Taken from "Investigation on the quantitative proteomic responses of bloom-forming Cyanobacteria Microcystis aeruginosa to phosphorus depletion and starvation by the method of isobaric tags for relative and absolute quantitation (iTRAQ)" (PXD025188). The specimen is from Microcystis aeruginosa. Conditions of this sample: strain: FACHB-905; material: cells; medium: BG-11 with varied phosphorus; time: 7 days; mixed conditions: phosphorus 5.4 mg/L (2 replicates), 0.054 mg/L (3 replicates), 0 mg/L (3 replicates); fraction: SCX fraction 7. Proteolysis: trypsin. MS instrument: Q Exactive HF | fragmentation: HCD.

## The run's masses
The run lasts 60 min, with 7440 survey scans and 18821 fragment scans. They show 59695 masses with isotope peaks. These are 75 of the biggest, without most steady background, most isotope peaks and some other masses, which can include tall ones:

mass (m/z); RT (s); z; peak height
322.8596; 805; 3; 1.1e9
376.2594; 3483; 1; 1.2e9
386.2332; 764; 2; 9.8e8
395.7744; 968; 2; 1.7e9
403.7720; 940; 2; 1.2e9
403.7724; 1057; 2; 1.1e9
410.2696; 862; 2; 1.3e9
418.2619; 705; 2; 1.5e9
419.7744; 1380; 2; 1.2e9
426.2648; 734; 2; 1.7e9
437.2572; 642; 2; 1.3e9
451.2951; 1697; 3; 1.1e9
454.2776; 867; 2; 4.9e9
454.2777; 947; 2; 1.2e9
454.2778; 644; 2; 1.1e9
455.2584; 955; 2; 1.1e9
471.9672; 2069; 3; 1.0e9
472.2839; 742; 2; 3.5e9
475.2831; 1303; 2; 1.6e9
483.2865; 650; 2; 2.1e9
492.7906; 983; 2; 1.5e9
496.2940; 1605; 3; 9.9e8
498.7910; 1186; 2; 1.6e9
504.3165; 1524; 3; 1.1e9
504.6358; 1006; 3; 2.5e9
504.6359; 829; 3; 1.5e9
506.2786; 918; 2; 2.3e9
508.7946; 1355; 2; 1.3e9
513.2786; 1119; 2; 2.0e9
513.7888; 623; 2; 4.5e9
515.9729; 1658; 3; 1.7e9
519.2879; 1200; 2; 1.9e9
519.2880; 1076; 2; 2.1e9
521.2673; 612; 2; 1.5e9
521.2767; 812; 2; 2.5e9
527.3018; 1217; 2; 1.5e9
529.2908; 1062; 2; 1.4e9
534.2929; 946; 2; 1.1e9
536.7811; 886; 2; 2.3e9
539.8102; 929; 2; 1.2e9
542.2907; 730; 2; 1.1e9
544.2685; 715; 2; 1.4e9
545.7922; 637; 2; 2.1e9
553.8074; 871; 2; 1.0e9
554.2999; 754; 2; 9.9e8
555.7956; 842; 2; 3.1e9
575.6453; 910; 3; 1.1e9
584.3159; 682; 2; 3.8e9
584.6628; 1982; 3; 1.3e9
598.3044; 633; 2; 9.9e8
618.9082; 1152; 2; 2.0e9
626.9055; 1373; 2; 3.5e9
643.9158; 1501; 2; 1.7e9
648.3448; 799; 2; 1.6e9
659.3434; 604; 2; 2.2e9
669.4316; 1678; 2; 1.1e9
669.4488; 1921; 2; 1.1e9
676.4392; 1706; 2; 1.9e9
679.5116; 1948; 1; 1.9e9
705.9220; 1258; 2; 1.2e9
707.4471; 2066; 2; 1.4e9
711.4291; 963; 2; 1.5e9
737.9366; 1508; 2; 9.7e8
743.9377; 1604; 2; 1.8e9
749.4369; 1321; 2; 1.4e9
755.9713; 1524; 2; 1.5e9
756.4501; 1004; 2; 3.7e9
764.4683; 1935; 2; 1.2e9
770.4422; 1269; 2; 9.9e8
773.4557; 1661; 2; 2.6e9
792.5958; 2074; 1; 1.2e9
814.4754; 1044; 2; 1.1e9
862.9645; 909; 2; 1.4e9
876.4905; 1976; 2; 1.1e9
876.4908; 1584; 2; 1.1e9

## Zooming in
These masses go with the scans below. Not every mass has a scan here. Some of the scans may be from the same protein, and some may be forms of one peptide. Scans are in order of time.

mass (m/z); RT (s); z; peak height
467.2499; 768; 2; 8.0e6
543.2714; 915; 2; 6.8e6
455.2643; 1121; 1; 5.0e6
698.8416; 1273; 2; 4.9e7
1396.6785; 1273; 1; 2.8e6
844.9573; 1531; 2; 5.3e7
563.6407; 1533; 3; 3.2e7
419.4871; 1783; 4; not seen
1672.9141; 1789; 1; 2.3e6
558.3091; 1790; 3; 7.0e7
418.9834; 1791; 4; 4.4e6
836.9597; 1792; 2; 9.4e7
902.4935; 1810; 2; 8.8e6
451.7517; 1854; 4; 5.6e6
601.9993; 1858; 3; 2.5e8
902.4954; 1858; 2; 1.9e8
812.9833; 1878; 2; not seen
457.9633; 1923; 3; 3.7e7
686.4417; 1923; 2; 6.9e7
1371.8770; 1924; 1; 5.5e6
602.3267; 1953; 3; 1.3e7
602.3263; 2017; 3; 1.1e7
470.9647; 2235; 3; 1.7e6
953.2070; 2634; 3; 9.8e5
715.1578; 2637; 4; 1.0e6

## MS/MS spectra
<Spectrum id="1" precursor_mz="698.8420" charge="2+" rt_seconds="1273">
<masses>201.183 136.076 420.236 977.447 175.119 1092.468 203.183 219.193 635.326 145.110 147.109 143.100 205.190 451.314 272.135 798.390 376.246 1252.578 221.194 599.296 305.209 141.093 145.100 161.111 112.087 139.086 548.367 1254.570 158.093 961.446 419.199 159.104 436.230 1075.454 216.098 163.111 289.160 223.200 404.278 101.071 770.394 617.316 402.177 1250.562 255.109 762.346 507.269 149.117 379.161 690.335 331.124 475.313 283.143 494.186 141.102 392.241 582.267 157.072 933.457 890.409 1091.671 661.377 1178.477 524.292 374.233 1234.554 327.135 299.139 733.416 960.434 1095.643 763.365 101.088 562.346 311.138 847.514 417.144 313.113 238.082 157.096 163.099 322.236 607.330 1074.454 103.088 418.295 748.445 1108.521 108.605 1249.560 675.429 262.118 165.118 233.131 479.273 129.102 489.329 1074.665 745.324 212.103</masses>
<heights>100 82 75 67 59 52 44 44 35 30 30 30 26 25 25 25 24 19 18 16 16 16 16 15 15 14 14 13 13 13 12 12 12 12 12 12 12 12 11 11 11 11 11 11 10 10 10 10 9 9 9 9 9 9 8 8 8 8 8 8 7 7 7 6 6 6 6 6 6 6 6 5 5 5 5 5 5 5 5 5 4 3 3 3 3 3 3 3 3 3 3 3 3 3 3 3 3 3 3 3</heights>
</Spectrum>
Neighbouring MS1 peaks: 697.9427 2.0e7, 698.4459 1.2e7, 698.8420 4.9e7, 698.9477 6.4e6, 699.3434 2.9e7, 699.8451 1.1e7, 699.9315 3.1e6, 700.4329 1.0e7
Shortlist:
1. [+304.2054]-DSQYYFNR (very strong, 99%)
Protein: Polyphosphate kinase (ppk, B0JFJ0)
Fragment assignments: 101.071 -> Imm-Q | 112.087 -> Imm-R-NH3 | 136.076 -> Imm-Y | 158.093 -> y1-NH3 | 175.119 -> y1 | 272.135 -> y2-NH3 | 289.160 -> y2 | 305.209 -> tag ion | 379.161 -> internal-SQY | 392.241 -> a1 | 419.199 -> y3-NH3 | 420.236 -> b1 | 436.230 -> y3 | 479.273 -> a2 | 507.269 -> b2 | 582.267 -> y4-NH3 | 599.296 -> y4 | 607.330 -> a3 | 617.316 -> b3-H2O | 635.326 -> b3 | 690.335 -> p-NH3 2+ | 745.324 -> y5-NH3 | 762.346 -> y5 | 770.394 -> a4 | 798.390 -> b4 | 890.409 -> y6 | 933.457 -> a5 | 960.434 -> y7-NH3 | 961.446 -> b5 | 977.447 -> y7 | 1108.521 -> b6

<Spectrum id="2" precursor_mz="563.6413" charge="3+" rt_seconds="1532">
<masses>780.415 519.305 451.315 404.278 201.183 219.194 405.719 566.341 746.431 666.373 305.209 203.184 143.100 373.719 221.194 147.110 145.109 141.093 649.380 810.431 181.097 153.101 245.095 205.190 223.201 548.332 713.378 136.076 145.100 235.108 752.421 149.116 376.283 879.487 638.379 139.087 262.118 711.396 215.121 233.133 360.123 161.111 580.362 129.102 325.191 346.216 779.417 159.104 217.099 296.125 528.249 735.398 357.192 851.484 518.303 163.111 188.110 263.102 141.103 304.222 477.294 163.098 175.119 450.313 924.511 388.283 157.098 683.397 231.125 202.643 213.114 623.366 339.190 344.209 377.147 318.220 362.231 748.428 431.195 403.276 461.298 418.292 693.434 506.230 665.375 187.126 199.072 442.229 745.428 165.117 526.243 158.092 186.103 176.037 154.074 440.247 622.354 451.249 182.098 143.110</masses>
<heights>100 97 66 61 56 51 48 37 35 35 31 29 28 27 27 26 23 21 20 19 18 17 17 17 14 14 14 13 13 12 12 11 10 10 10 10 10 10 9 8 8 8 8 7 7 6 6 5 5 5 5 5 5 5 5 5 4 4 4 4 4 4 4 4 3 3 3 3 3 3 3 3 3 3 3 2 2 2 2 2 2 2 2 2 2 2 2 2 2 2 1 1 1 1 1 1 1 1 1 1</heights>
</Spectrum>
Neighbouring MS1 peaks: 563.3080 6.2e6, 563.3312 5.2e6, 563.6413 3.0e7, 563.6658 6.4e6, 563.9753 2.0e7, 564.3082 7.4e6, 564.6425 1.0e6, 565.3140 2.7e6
Shortlist:
1. [+304.2054]-VDFNVPM[+15.9949]DK[+304.2054] (very strong, 99%)
Protein: Phosphoglycerate kinase (pgk, B0JT86)
Fragment assignments: 217.099 -> internal-PM[+15.9949]-CO | 235.108 -> internal-DF-CO | 245.095 -> internal-PM[+15.9949] | 262.118 -> internal-FN | 263.102 -> internal-DF | 305.209 -> tag ion | 325.191 -> y3-CH4SO 2+ | 357.192 -> y3 2+ | 360.123 -> internal-PM[+15.9949]D | 373.719 -> y4-CH4SO 2+ | 376.283 -> a1 | 377.147 -> internal-DFN | 404.278 -> b1 | 405.719 -> y4 2+ | 451.315 -> y1 | 519.305 -> b2 | 548.332 -> y2-H2O | 566.341 -> y2 | 638.379 -> a3 | 649.380 -> y3-CH4SO | 666.373 -> b3 | 713.378 -> y3 | 746.431 -> y4-CH4SO | 752.421 -> a4 | 780.415 -> b4 | 810.431 -> y4 | 851.484 -> a5 | 879.487 -> b5

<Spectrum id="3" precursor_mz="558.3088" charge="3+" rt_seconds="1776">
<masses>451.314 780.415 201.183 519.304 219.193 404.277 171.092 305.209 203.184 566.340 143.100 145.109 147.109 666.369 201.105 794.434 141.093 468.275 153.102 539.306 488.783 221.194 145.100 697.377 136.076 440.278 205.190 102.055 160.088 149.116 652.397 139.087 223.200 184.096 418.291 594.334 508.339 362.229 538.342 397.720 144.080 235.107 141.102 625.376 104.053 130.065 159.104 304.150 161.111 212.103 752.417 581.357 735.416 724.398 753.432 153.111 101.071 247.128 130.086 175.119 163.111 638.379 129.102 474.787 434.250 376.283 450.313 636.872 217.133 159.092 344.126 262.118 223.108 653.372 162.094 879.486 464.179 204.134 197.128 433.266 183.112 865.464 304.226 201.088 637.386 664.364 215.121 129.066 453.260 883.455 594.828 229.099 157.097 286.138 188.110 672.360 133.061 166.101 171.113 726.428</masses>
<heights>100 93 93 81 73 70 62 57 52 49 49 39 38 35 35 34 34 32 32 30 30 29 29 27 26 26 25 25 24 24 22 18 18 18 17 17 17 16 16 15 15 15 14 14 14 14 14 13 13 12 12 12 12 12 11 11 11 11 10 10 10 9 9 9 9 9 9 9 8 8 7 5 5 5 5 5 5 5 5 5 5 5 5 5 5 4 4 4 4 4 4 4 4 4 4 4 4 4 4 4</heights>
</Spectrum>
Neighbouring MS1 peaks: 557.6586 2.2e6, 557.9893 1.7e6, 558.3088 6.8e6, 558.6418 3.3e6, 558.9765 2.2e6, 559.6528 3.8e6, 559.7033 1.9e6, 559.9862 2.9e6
Compared with scan 2, this peptide measures about 16.00 Da lighter. The peaks in common include scan 2's b1, b2, b3, b4, b5, y1 and y2. Moved by the same mass, divided by the ion's charge: that scan's y3 to 697.377, y4 to 794.434, y4 2+ to 397.720.
Shortlist:
1. [+304.2054]-VDFNVPMDK[+304.2054] (very strong, 99%)
Protein: Phosphoglycerate kinase (pgk, B0JT86)
Fragment assignments: 104.053 -> Imm-M | 305.209 -> tag ion | 344.126 -> internal-PMD | 376.283 -> a1 | 397.720 -> y4 2+ | 404.277 -> b1 | 451.314 -> y1 | 519.304 -> b2 | 566.340 -> y2 | 638.379 -> a3 | 666.369 -> b3 | 697.377 -> y3 | 752.417 -> a4 | 780.415 -> b4 | 794.434 -> y4 | 879.486 -> b5

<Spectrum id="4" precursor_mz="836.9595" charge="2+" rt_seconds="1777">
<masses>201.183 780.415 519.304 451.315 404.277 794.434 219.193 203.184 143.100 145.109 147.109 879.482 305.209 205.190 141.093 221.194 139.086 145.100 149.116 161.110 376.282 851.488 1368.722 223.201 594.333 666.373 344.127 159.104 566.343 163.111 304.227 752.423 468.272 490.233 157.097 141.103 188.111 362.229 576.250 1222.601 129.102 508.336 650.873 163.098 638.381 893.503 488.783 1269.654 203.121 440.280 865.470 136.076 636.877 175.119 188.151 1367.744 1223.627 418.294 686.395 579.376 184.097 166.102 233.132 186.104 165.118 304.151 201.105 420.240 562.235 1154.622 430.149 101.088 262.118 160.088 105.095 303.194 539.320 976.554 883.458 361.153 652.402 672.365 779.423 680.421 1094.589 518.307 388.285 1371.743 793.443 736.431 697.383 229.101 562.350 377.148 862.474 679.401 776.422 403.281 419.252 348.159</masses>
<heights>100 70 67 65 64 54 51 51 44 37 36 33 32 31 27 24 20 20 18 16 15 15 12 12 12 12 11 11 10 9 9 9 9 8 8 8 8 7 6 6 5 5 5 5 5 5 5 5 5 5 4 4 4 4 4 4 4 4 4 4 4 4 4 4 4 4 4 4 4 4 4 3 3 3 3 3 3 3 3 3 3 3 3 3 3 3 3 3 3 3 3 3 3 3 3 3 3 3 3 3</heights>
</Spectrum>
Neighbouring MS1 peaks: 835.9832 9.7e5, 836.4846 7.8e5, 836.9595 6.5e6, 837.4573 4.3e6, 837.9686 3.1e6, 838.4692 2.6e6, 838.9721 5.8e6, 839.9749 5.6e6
Same neutral mass as scan 3, in a different charge state and at about the same time. Shared peaks include scan 3's b2, b3, b4, b5, y1, y2, y3 and y4.
Shortlist:
1. [+304.2054]-VDFNVPMDK[+304.2054] (very strong, 99%)
Protein: Phosphoglycerate kinase (pgk, B0JT86)
Fragment assignments: 305.209 -> tag ion | 344.127 -> internal-PMD | 376.282 -> a1 | 404.277 -> b1 | 451.315 -> y1 | 519.304 -> b2 | 566.343 -> y2 | 638.381 -> a3 | 666.373 -> b3 | 697.383 -> y3 | 752.423 -> a4 | 776.422 -> y4-H2O | 780.415 -> b4 | 794.434 -> y4 | 851.488 -> a5 | 879.482 -> b5 | 893.503 -> y5 | 1154.622 -> y7 | 1222.601 -> b8

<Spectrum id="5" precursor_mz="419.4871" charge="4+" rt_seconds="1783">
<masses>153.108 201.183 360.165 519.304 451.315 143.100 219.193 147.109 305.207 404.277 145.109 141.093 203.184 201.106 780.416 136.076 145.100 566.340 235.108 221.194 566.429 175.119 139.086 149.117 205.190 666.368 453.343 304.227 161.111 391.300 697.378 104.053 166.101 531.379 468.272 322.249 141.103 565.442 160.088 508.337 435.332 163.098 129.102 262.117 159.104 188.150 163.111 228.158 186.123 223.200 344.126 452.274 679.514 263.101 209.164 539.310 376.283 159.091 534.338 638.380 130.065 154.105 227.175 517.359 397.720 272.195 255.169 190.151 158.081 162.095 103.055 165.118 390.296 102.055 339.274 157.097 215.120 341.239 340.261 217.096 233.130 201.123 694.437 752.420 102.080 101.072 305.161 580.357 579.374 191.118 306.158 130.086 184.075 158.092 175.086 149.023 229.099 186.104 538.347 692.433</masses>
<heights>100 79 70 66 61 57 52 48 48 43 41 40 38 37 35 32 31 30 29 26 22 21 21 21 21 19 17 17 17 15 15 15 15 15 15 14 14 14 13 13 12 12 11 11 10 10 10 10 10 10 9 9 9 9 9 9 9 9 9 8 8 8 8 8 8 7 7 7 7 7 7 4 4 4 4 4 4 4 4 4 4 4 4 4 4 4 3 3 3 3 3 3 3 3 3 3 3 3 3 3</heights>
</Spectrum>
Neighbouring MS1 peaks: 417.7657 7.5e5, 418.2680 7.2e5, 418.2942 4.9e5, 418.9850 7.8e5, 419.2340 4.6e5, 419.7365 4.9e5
Shortlist:
1. [+304.2054]-VDFNVPMDK[+304.2054] isolated at M+2 (very strong, 99%)
Protein: Phosphoglycerate kinase (pgk, B0JT86)
Fragment assignments: 104.053 -> Imm-M | 305.207 -> tag ion | 376.283 -> a1 | 397.720 -> y4 2+ | 404.277 -> b1 | 451.315 -> y1 | 519.304 -> b2 | 566.340 -> y2 | 638.380 -> a3 | 666.368 -> b3 | 697.378 -> y3 | 752.420 -> a4 | 780.416 -> b4

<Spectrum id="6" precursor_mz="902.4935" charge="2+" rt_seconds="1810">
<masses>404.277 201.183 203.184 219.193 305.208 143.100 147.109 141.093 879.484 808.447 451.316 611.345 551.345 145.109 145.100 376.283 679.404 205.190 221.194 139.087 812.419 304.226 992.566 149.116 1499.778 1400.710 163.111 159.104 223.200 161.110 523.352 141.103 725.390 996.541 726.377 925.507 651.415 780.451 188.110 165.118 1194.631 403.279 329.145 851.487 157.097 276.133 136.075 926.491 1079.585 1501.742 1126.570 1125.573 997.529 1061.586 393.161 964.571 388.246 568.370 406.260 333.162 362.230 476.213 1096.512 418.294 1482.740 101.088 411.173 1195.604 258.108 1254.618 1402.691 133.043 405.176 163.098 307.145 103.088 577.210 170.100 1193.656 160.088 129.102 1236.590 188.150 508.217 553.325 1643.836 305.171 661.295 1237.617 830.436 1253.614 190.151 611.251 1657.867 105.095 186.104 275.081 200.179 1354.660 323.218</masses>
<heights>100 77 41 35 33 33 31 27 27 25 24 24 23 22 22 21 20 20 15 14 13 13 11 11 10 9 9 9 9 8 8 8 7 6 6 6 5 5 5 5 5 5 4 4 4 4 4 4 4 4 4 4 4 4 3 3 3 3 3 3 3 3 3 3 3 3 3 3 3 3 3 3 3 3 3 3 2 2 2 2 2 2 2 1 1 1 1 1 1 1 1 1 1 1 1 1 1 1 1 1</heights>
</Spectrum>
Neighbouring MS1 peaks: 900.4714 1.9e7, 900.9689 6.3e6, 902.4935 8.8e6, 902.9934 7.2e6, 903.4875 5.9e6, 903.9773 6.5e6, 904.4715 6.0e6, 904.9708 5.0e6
Shortlist:
1. [+304.2054]-VFQEALSNC[+57.0215]K[+304.2054] (very strong, 99%)
Protein: Phosphoglycerate kinase (pgk, B0JT86)
Fragment assignments: 133.043 -> Imm-C(cam) | 305.208 -> tag ion | 329.145 -> internal-QEA | 376.283 -> a1 | 404.277 -> b1 | 405.176 -> internal-FQE | 451.316 -> y1 | 476.213 -> internal-FQEA | 523.352 -> a2 | 551.345 -> b2 | 611.345 -> y2 | 651.415 -> a3 | 679.404 -> b3 | 725.390 -> y3 | 780.451 -> a4 | 808.447 -> b4 | 812.419 -> y4 | 851.487 -> a5 | 879.484 -> b5 | 925.507 -> y5 | 964.571 -> a6 | 992.566 -> b6 | 996.541 -> y6 | 1061.586 -> b7-H2O | 1079.585 -> b7 | 1125.573 -> y7 | 1126.570 -> y7 iso1 | 1400.710 -> y9

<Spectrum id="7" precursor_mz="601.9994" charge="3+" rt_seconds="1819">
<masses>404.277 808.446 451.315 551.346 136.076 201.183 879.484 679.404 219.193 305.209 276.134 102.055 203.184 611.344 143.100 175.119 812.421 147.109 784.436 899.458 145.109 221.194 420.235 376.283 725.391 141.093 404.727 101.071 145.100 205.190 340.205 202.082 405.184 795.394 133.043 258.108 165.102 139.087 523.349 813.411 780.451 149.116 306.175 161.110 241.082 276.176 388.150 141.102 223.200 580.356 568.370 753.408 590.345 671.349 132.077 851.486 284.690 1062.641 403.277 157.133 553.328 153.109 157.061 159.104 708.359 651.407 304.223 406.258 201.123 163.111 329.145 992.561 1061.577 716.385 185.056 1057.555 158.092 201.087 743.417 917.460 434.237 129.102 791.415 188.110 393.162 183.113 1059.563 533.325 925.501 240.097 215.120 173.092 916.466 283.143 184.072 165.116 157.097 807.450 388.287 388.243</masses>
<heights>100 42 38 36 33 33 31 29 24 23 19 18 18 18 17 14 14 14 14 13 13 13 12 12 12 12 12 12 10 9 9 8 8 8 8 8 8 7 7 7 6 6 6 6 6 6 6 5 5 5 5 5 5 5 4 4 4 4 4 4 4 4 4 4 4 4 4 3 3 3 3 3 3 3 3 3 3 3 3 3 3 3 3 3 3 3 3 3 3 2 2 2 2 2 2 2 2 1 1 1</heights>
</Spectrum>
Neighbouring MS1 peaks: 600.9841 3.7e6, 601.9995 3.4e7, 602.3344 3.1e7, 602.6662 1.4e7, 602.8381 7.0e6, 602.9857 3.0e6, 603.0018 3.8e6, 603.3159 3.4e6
The same neutral mass as scan 6, at another charge and at about the same time. Shared peaks include scan 6's b4, b5, b6, y1, y2, y3, y4 and y5.
Shortlist:
1. [+304.2054]-VFQEALSNC[+57.0215]K[+304.2054] (very strong, 99%)
Protein: Phosphoglycerate kinase (pgk, B0JT86)
Fragment assignments: 101.071 -> Imm-Q | 102.055 -> Imm-E | 133.043 -> Imm-C(cam) | 305.209 -> tag ion | 306.175 -> y2 2+ | 329.145 -> internal-QEA | 376.283 -> a1 | 404.277 -> b1 | 451.315 -> y1 | 523.349 -> a2 | 551.346 -> b2 | 611.344 -> y2 | 651.407 -> a3 | 679.404 -> b3 | 708.359 -> y3-NH3 | 725.391 -> y3 | 780.451 -> a4 | 791.415 -> b4-NH3 | 795.394 -> y4-NH3 | 808.446 -> b4 | 812.421 -> y4 | 851.486 -> a5 | 879.484 -> b5 | 925.501 -> y5 | 992.561 -> b6 | 1061.577 -> b7-H2O

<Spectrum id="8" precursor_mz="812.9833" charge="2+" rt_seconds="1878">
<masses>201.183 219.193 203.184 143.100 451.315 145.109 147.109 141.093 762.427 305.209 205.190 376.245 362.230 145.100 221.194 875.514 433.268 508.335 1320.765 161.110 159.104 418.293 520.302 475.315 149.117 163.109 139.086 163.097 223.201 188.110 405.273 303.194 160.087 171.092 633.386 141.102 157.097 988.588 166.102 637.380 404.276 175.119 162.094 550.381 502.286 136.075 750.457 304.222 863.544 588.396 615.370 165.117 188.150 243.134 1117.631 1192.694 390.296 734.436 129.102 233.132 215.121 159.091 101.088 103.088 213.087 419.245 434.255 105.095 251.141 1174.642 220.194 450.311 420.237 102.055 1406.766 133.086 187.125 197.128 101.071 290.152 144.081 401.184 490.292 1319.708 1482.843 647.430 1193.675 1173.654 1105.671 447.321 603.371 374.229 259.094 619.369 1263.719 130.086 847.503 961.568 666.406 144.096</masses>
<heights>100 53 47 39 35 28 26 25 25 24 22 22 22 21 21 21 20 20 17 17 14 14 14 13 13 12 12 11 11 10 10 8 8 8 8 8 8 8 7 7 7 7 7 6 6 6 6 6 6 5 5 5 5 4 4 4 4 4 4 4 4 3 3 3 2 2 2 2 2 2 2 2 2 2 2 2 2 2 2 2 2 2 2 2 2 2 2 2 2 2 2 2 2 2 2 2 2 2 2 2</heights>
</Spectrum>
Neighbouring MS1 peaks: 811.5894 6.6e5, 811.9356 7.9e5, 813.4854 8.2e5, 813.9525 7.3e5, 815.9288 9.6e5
Shortlist:
1. [+304.2054]-GASLELLEGK[+304.2054] (very strong, 99%)
Protein: Phosphoglycerate kinase (pgk, B0JT86)
Fragment assignments: 102.055 -> Imm-E | 305.209 -> tag ion | 362.230 -> b1 | 405.273 -> a2 | 433.268 -> b2 | 451.315 -> y1 | 502.286 -> b3-H2O | 508.335 -> y2 | 520.302 -> b3 | 615.370 -> b4-H2O | 619.369 -> y3-H2O | 633.386 -> b4 | 637.380 -> y3 | 750.457 -> y4 | 762.427 -> b5 | 863.544 -> y5 | 875.514 -> b6 | 988.588 -> b7 | 1105.671 -> y7 | 1117.631 -> b8 | 1174.642 -> b9 | 1192.694 -> y8 | 1263.719 -> y9

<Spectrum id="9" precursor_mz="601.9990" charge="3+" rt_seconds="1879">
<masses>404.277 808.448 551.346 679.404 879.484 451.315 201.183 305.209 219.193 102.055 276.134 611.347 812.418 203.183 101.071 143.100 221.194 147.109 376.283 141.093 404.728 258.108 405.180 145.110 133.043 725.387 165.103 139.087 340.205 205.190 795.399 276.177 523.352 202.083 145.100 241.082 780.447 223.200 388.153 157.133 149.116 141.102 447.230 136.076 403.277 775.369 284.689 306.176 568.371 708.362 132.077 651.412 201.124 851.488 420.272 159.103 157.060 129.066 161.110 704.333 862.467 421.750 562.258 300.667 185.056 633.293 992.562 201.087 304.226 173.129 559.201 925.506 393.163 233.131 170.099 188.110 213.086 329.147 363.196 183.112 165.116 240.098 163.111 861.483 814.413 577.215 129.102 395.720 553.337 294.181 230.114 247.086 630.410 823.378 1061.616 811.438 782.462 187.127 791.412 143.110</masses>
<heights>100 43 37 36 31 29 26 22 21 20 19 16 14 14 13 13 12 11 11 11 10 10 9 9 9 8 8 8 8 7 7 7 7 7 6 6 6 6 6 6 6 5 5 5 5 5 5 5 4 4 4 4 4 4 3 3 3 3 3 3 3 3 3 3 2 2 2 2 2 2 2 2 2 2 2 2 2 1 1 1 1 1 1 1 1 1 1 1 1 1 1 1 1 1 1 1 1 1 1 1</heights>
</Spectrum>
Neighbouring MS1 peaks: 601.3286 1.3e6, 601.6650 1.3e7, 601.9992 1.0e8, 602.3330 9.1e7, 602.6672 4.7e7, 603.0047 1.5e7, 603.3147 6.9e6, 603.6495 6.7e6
The same precursor as scan 7. Shared peaks include scan 7's b5, b6, y1, y2, y2 2+, y3, y4 and y5.
Shortlist:
1. [+304.2054]-VFQEALSNC[+57.0215]K[+304.2054] (very strong, 99%)
Protein: Phosphoglycerate kinase (pgk, B0JT86)
Fragment assignments: 101.071 -> Imm-Q | 102.055 -> Imm-E | 133.043 -> Imm-C(cam) | 173.129 -> internal-LS-CO | 183.112 -> internal-LS-H2O | 201.087 -> internal-EA | 201.124 -> internal-LS | 202.083 -> internal-SN | 230.114 -> internal-QE-CO | 240.098 -> internal-QE-H2O | 258.108 -> internal-QE | 276.134 -> internal-FQ | 305.209 -> tag ion | 306.176 -> y2 2+ | 363.196 -> y3 2+ | 376.283 -> a1 | 404.277 -> b1 | 451.315 -> y1 | 523.352 -> a2 | 551.346 -> b2 | 611.347 -> y2 | 651.412 -> a3 | 679.404 -> b3 | 708.362 -> y3-NH3 | 725.387 -> y3 | 780.447 -> a4 | 791.412 -> b4-NH3 | 795.399 -> y4-NH3 | 808.448 -> b4 | 812.418 -> y4 | 851.488 -> a5 | 879.484 -> b5 | 925.506 -> y5 | 992.562 -> b6

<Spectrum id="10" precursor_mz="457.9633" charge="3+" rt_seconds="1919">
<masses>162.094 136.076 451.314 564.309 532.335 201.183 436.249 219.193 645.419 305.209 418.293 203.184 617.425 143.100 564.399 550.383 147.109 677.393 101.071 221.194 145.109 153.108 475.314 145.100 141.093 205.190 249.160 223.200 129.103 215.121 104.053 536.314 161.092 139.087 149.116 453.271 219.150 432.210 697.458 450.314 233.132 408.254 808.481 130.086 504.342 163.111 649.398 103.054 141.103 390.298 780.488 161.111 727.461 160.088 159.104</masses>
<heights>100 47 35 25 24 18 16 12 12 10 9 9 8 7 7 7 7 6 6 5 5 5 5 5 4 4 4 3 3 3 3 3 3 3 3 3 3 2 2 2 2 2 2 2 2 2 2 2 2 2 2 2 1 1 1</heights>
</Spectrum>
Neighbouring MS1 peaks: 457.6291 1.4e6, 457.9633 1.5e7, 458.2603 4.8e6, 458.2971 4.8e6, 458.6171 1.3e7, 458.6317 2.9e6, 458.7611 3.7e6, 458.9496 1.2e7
Shortlist:
1. [+304.2054]-LGGLYLK[+304.2054] (very strong, 99%)
Protein: Probable glycosyl transferase (MAE_33430, B0JM80)
Fragment assignments: 136.076 -> Imm-Y | 305.209 -> tag ion | 390.298 -> a1 | 418.293 -> b1 | 451.314 -> y1 | 475.314 -> b2 | 504.342 -> a3 | 532.335 -> b3 | 564.399 -> y2 | 617.425 -> a4 | 645.419 -> b4 | 727.461 -> y3 | 780.488 -> a5 | 808.481 -> b5

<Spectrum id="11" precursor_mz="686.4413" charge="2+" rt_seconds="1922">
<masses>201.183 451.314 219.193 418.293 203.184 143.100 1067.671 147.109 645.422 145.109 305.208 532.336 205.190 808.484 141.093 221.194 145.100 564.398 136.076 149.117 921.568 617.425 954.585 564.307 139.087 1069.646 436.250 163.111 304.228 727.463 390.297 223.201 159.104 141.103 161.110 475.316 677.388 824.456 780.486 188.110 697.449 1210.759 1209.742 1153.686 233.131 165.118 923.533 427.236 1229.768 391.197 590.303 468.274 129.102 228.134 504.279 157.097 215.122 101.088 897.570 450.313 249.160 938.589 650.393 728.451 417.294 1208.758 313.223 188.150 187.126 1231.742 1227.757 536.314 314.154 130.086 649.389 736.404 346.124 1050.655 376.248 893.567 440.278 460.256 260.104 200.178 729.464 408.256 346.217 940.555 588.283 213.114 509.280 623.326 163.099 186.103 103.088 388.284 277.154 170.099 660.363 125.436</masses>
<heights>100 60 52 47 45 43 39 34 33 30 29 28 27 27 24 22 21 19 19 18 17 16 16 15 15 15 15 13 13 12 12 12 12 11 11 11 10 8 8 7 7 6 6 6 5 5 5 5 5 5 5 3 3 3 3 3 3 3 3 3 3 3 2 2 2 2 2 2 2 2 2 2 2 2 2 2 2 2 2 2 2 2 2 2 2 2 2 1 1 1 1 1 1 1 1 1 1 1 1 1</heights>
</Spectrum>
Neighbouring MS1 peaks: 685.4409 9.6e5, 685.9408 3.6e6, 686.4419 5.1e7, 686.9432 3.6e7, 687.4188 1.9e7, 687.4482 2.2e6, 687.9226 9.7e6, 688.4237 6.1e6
The same neutral mass as scan 10, at another charge and at about the same time. Recurring here: that scan's b1, b2, b3, b4, b5, y1, y2 and y3.
Shortlist:
1. [+304.2054]-LGGLYLK[+304.2054] (strong, 95%)
Protein: Probable glycosyl transferase (MAE_33430, B0JM80)
Fragment assignments: 136.076 -> Imm-Y | 228.134 -> internal-GGL | 305.208 -> tag ion | 390.297 -> a1 | 391.197 -> internal-GGLY | 418.293 -> b1 | 451.314 -> y1 | 475.316 -> b2 | 532.336 -> b3 | 564.398 -> y2 | 617.425 -> a4 | 645.422 -> b4 | 727.463 -> y3 | 780.486 -> a5 | 808.484 -> b5 | 893.567 -> a6 | 897.570 -> y5 | 921.568 -> b6 | 954.585 -> y6

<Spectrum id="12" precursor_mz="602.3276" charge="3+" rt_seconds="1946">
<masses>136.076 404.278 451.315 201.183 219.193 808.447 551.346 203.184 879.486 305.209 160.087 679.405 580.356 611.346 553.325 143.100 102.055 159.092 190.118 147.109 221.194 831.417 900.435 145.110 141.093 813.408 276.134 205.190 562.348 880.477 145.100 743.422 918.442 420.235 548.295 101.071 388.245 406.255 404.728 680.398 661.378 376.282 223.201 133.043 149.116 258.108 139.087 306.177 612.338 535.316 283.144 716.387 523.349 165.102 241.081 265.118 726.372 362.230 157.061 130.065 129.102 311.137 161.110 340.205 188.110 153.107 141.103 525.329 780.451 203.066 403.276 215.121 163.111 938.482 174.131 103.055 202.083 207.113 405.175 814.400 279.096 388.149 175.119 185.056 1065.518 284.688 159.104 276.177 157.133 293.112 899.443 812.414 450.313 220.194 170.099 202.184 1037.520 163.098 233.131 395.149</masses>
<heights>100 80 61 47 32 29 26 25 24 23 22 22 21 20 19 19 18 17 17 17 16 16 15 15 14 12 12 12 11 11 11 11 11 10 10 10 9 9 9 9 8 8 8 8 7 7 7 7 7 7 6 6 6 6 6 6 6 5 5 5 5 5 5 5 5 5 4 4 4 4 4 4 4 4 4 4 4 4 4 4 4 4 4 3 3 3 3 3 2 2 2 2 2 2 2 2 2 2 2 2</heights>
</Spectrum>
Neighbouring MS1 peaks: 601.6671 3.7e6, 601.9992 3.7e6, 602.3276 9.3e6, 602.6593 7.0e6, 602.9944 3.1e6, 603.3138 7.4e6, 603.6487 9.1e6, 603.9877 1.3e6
Compared with scan 7, the neutral mass is about 0.98 Da heavier. Shared peaks include scan 7's b1, b2, b3, b4, b5, y1, y2 and y2 2+. Shifted by that mass: that scan's y3 to 726.372, y4 to 813.408.
Shortlist:
1. [+304.2054]-VFQEALSN[+0.9840]C[+57.0215]K[+304.2054] (very strong, 99%)
Protein: Phosphoglycerate kinase (pgk, B0JT86)
Fragment assignments: 101.071 -> Imm-Q | 102.055 -> Imm-E | 133.043 -> Imm-C(cam) | 305.209 -> tag ion | 306.177 -> y2 2+ | 376.282 -> a1 | 404.278 -> b1 | 405.175 -> internal-FQE | 451.315 -> y1 | 523.349 -> a2 | 551.346 -> b2 | 611.346 -> y2 | 679.405 -> b3 | 726.372 -> y3 | 780.451 -> a4 | 808.447 -> b4 | 813.408 -> y4 | 879.486 -> b5

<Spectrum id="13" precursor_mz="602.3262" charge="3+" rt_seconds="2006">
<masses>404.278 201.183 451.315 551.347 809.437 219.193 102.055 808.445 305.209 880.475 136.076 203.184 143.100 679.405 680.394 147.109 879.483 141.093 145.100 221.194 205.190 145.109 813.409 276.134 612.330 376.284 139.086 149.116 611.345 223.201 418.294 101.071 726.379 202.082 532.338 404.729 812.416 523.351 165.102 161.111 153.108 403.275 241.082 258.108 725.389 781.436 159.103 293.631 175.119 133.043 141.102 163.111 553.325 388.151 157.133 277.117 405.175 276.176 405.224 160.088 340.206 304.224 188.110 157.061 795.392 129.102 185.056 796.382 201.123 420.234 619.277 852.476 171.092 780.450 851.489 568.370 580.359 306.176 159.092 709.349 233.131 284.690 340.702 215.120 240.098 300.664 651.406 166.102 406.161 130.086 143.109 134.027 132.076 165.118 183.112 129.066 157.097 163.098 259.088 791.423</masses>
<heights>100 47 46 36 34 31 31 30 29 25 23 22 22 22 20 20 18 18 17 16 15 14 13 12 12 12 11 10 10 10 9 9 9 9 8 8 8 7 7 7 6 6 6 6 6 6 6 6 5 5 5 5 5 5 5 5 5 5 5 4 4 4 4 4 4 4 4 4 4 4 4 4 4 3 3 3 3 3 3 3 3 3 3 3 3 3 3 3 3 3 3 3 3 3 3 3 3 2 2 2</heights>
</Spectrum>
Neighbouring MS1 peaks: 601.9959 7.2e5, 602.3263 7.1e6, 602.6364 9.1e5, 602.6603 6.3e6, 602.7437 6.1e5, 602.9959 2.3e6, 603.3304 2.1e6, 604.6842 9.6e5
The same precursor as scan 12. Recurring here: scan 12's b3, b4, b5, y1, y2, y2 2+, y3 and y4.
Shortlist:
1. [+304.2054]-VFQEALSN[+0.9840]C[+57.0215]K[+304.2054] (strong, 90%)
Protein: Phosphoglycerate kinase (pgk, B0JT86)
Fragment assignments: 101.071 -> Imm-Q | 102.055 -> Imm-E | 133.043 -> Imm-C(cam) | 305.209 -> tag ion | 306.176 -> y2 2+ | 376.284 -> a1 | 404.278 -> b1 | 405.175 -> internal-FQE | 451.315 -> y1 | 523.351 -> a2 | 551.347 -> b2 | 611.345 -> y2 | 651.406 -> a3 | 679.405 -> b3 | 709.349 -> y3-NH3 | 726.379 -> y3 | 780.450 -> a4 | 791.423 -> b4-NH3 | 795.392 -> y4-H2O | 796.382 -> y4-NH3 | 808.445 -> b4 | 813.409 -> y4 | 851.489 -> a5 | 879.483 -> b5

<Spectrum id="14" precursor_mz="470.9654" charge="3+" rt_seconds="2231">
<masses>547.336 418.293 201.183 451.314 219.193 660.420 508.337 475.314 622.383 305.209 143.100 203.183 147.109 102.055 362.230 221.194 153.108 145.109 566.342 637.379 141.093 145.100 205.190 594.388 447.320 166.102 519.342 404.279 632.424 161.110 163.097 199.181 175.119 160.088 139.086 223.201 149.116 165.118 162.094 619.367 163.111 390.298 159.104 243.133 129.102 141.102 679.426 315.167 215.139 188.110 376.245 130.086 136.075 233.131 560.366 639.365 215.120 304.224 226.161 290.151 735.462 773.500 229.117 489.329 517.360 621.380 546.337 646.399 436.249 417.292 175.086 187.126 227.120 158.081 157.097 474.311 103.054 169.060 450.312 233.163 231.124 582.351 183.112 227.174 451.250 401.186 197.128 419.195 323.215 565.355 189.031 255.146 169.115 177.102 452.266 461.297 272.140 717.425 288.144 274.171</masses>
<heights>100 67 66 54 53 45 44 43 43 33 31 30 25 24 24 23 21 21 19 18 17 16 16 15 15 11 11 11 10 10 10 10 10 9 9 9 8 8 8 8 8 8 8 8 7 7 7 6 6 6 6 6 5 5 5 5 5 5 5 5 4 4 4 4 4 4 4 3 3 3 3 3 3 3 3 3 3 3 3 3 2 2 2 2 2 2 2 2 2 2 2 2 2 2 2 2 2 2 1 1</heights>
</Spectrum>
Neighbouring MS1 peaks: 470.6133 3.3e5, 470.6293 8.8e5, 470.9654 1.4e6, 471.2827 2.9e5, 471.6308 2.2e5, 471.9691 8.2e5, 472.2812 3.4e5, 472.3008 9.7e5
Shortlist:
1. [+304.2054]-LELLEGK[+304.2054] isolated at M+1 (very strong, 98%)
Protein: Phosphoglycerate kinase (pgk, B0JT86) (or a close relative)
Fragment assignments: 102.055 -> Imm-E | 226.161 -> y1 2+ | 305.209 -> tag ion | 390.298 -> a1 | 418.293 -> b1 | 451.314 -> y1 | 508.337 -> y2 | 519.342 -> a2 | 547.336 -> b2 | 619.367 -> y3-H2O | 632.424 -> a3 | 637.379 -> y3 | 660.420 -> b3 | 773.500 -> b4

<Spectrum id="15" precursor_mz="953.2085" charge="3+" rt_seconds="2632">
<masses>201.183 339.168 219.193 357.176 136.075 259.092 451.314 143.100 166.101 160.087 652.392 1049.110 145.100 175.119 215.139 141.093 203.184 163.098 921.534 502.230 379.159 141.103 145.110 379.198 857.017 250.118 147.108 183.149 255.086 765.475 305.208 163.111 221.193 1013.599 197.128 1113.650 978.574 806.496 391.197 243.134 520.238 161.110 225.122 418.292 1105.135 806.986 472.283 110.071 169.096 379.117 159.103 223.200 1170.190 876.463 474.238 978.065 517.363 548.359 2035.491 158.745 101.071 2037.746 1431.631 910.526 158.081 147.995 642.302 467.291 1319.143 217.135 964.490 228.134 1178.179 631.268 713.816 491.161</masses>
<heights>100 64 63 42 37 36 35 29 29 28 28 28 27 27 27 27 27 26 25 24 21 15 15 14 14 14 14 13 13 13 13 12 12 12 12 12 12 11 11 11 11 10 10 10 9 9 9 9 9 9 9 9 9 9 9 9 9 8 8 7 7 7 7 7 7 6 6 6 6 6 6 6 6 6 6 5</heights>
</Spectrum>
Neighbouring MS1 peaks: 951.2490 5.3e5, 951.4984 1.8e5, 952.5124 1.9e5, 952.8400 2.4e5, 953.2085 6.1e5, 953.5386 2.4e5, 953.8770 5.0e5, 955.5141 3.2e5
Shortlist:
1. ELNYLQAAIETPQRPLAAIIGGSK[+304.2054] (very strong, 99%)
Protein: Phosphoglycerate kinase (pgk, B0JT86)
Fragment assignments: 101.071 -> Imm-Q | 136.075 -> Imm-Y | 215.139 -> a2 | 225.122 -> b2-H2O | 228.134 -> internal-IGG | 243.134 -> b2 | 339.168 -> b3-H2O | 357.176 -> b3 | 391.197 -> internal-LNY | 451.314 -> y1 | 502.230 -> b4-H2O | 520.238 -> b4 | 652.392 -> y4 | 765.475 -> y5 | 806.496 -> y13 2+ | 857.017 -> y14 2+ | 921.534 -> y15 2+ | 1013.599 -> y17 2+ | 1049.110 -> y18 2+

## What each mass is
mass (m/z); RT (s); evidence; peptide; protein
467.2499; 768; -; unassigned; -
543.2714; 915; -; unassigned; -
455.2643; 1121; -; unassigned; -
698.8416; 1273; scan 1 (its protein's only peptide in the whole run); [+304.2054]-DSQYYFNR; ppk (rests on one peptide)
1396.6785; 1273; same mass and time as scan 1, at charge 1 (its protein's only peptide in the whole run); [+304.2054]-DSQYYFNR; ppk (rests on one peptide)
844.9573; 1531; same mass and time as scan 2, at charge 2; [+304.2054]-VDFNVPM[+15.9949]DK[+304.2054]; pgk
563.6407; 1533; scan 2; [+304.2054]-VDFNVPM[+15.9949]DK[+304.2054]; pgk
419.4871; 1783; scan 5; [+304.2054]-VDFNVPMDK[+304.2054] isolated at M+2; pgk
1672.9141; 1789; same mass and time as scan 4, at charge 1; [+304.2054]-VDFNVPMDK[+304.2054]; pgk
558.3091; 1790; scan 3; [+304.2054]-VDFNVPMDK[+304.2054]; pgk
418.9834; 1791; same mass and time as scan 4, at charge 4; [+304.2054]-VDFNVPMDK[+304.2054]; pgk
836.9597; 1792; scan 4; [+304.2054]-VDFNVPMDK[+304.2054]; pgk
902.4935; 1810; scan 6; [+304.2054]-VFQEALSNC[+57.0215]K[+304.2054]; pgk
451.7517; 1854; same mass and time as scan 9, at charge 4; [+304.2054]-VFQEALSNC[+57.0215]K[+304.2054]; pgk
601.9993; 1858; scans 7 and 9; [+304.2054]-VFQEALSNC[+57.0215]K[+304.2054]; pgk
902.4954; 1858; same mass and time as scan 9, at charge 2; [+304.2054]-VFQEALSNC[+57.0215]K[+304.2054]; pgk
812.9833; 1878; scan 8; [+304.2054]-GASLELLEGK[+304.2054]; pgk
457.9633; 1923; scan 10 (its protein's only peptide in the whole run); [+304.2054]-LGGLYLK[+304.2054]; Probable glycosyl transferase (B0JM80) (rests on one peptide)
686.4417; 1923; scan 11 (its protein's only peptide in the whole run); [+304.2054]-LGGLYLK[+304.2054]; Probable glycosyl transferase (B0JM80) (rests on one peptide)
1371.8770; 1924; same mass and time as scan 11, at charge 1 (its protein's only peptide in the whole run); [+304.2054]-LGGLYLK[+304.2054]; Probable glycosyl transferase (B0JM80) (rests on one peptide)
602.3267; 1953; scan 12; [+304.2054]-VFQEALSN[+0.9840]C[+57.0215]K[+304.2054]; pgk
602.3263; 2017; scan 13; [+304.2054]-VFQEALSN[+0.9840]C[+57.0215]K[+304.2054]; pgk
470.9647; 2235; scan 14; [+304.2054]-LELLEGK[+304.2054] isolated at M+1; pgk (or a close relative)
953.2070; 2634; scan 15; ELNYLQAAIETPQRPLAAIIGGSK[+304.2054]; pgk
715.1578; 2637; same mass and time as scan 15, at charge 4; ELNYLQAAIETPQRPLAAIIGGSK[+304.2054]; pgk

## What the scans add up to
- Scans 2, 3, 4, 5, 6, 7, 8, 9, 12, 13, 14 and 15: 5 peptides of Phosphoglycerate kinase (pgk, B0JT86). These scans cover residues 23-31, 180-203, 308-317 and 382-391 of its 402 residues. 1 of the peptides could also come from a close relative.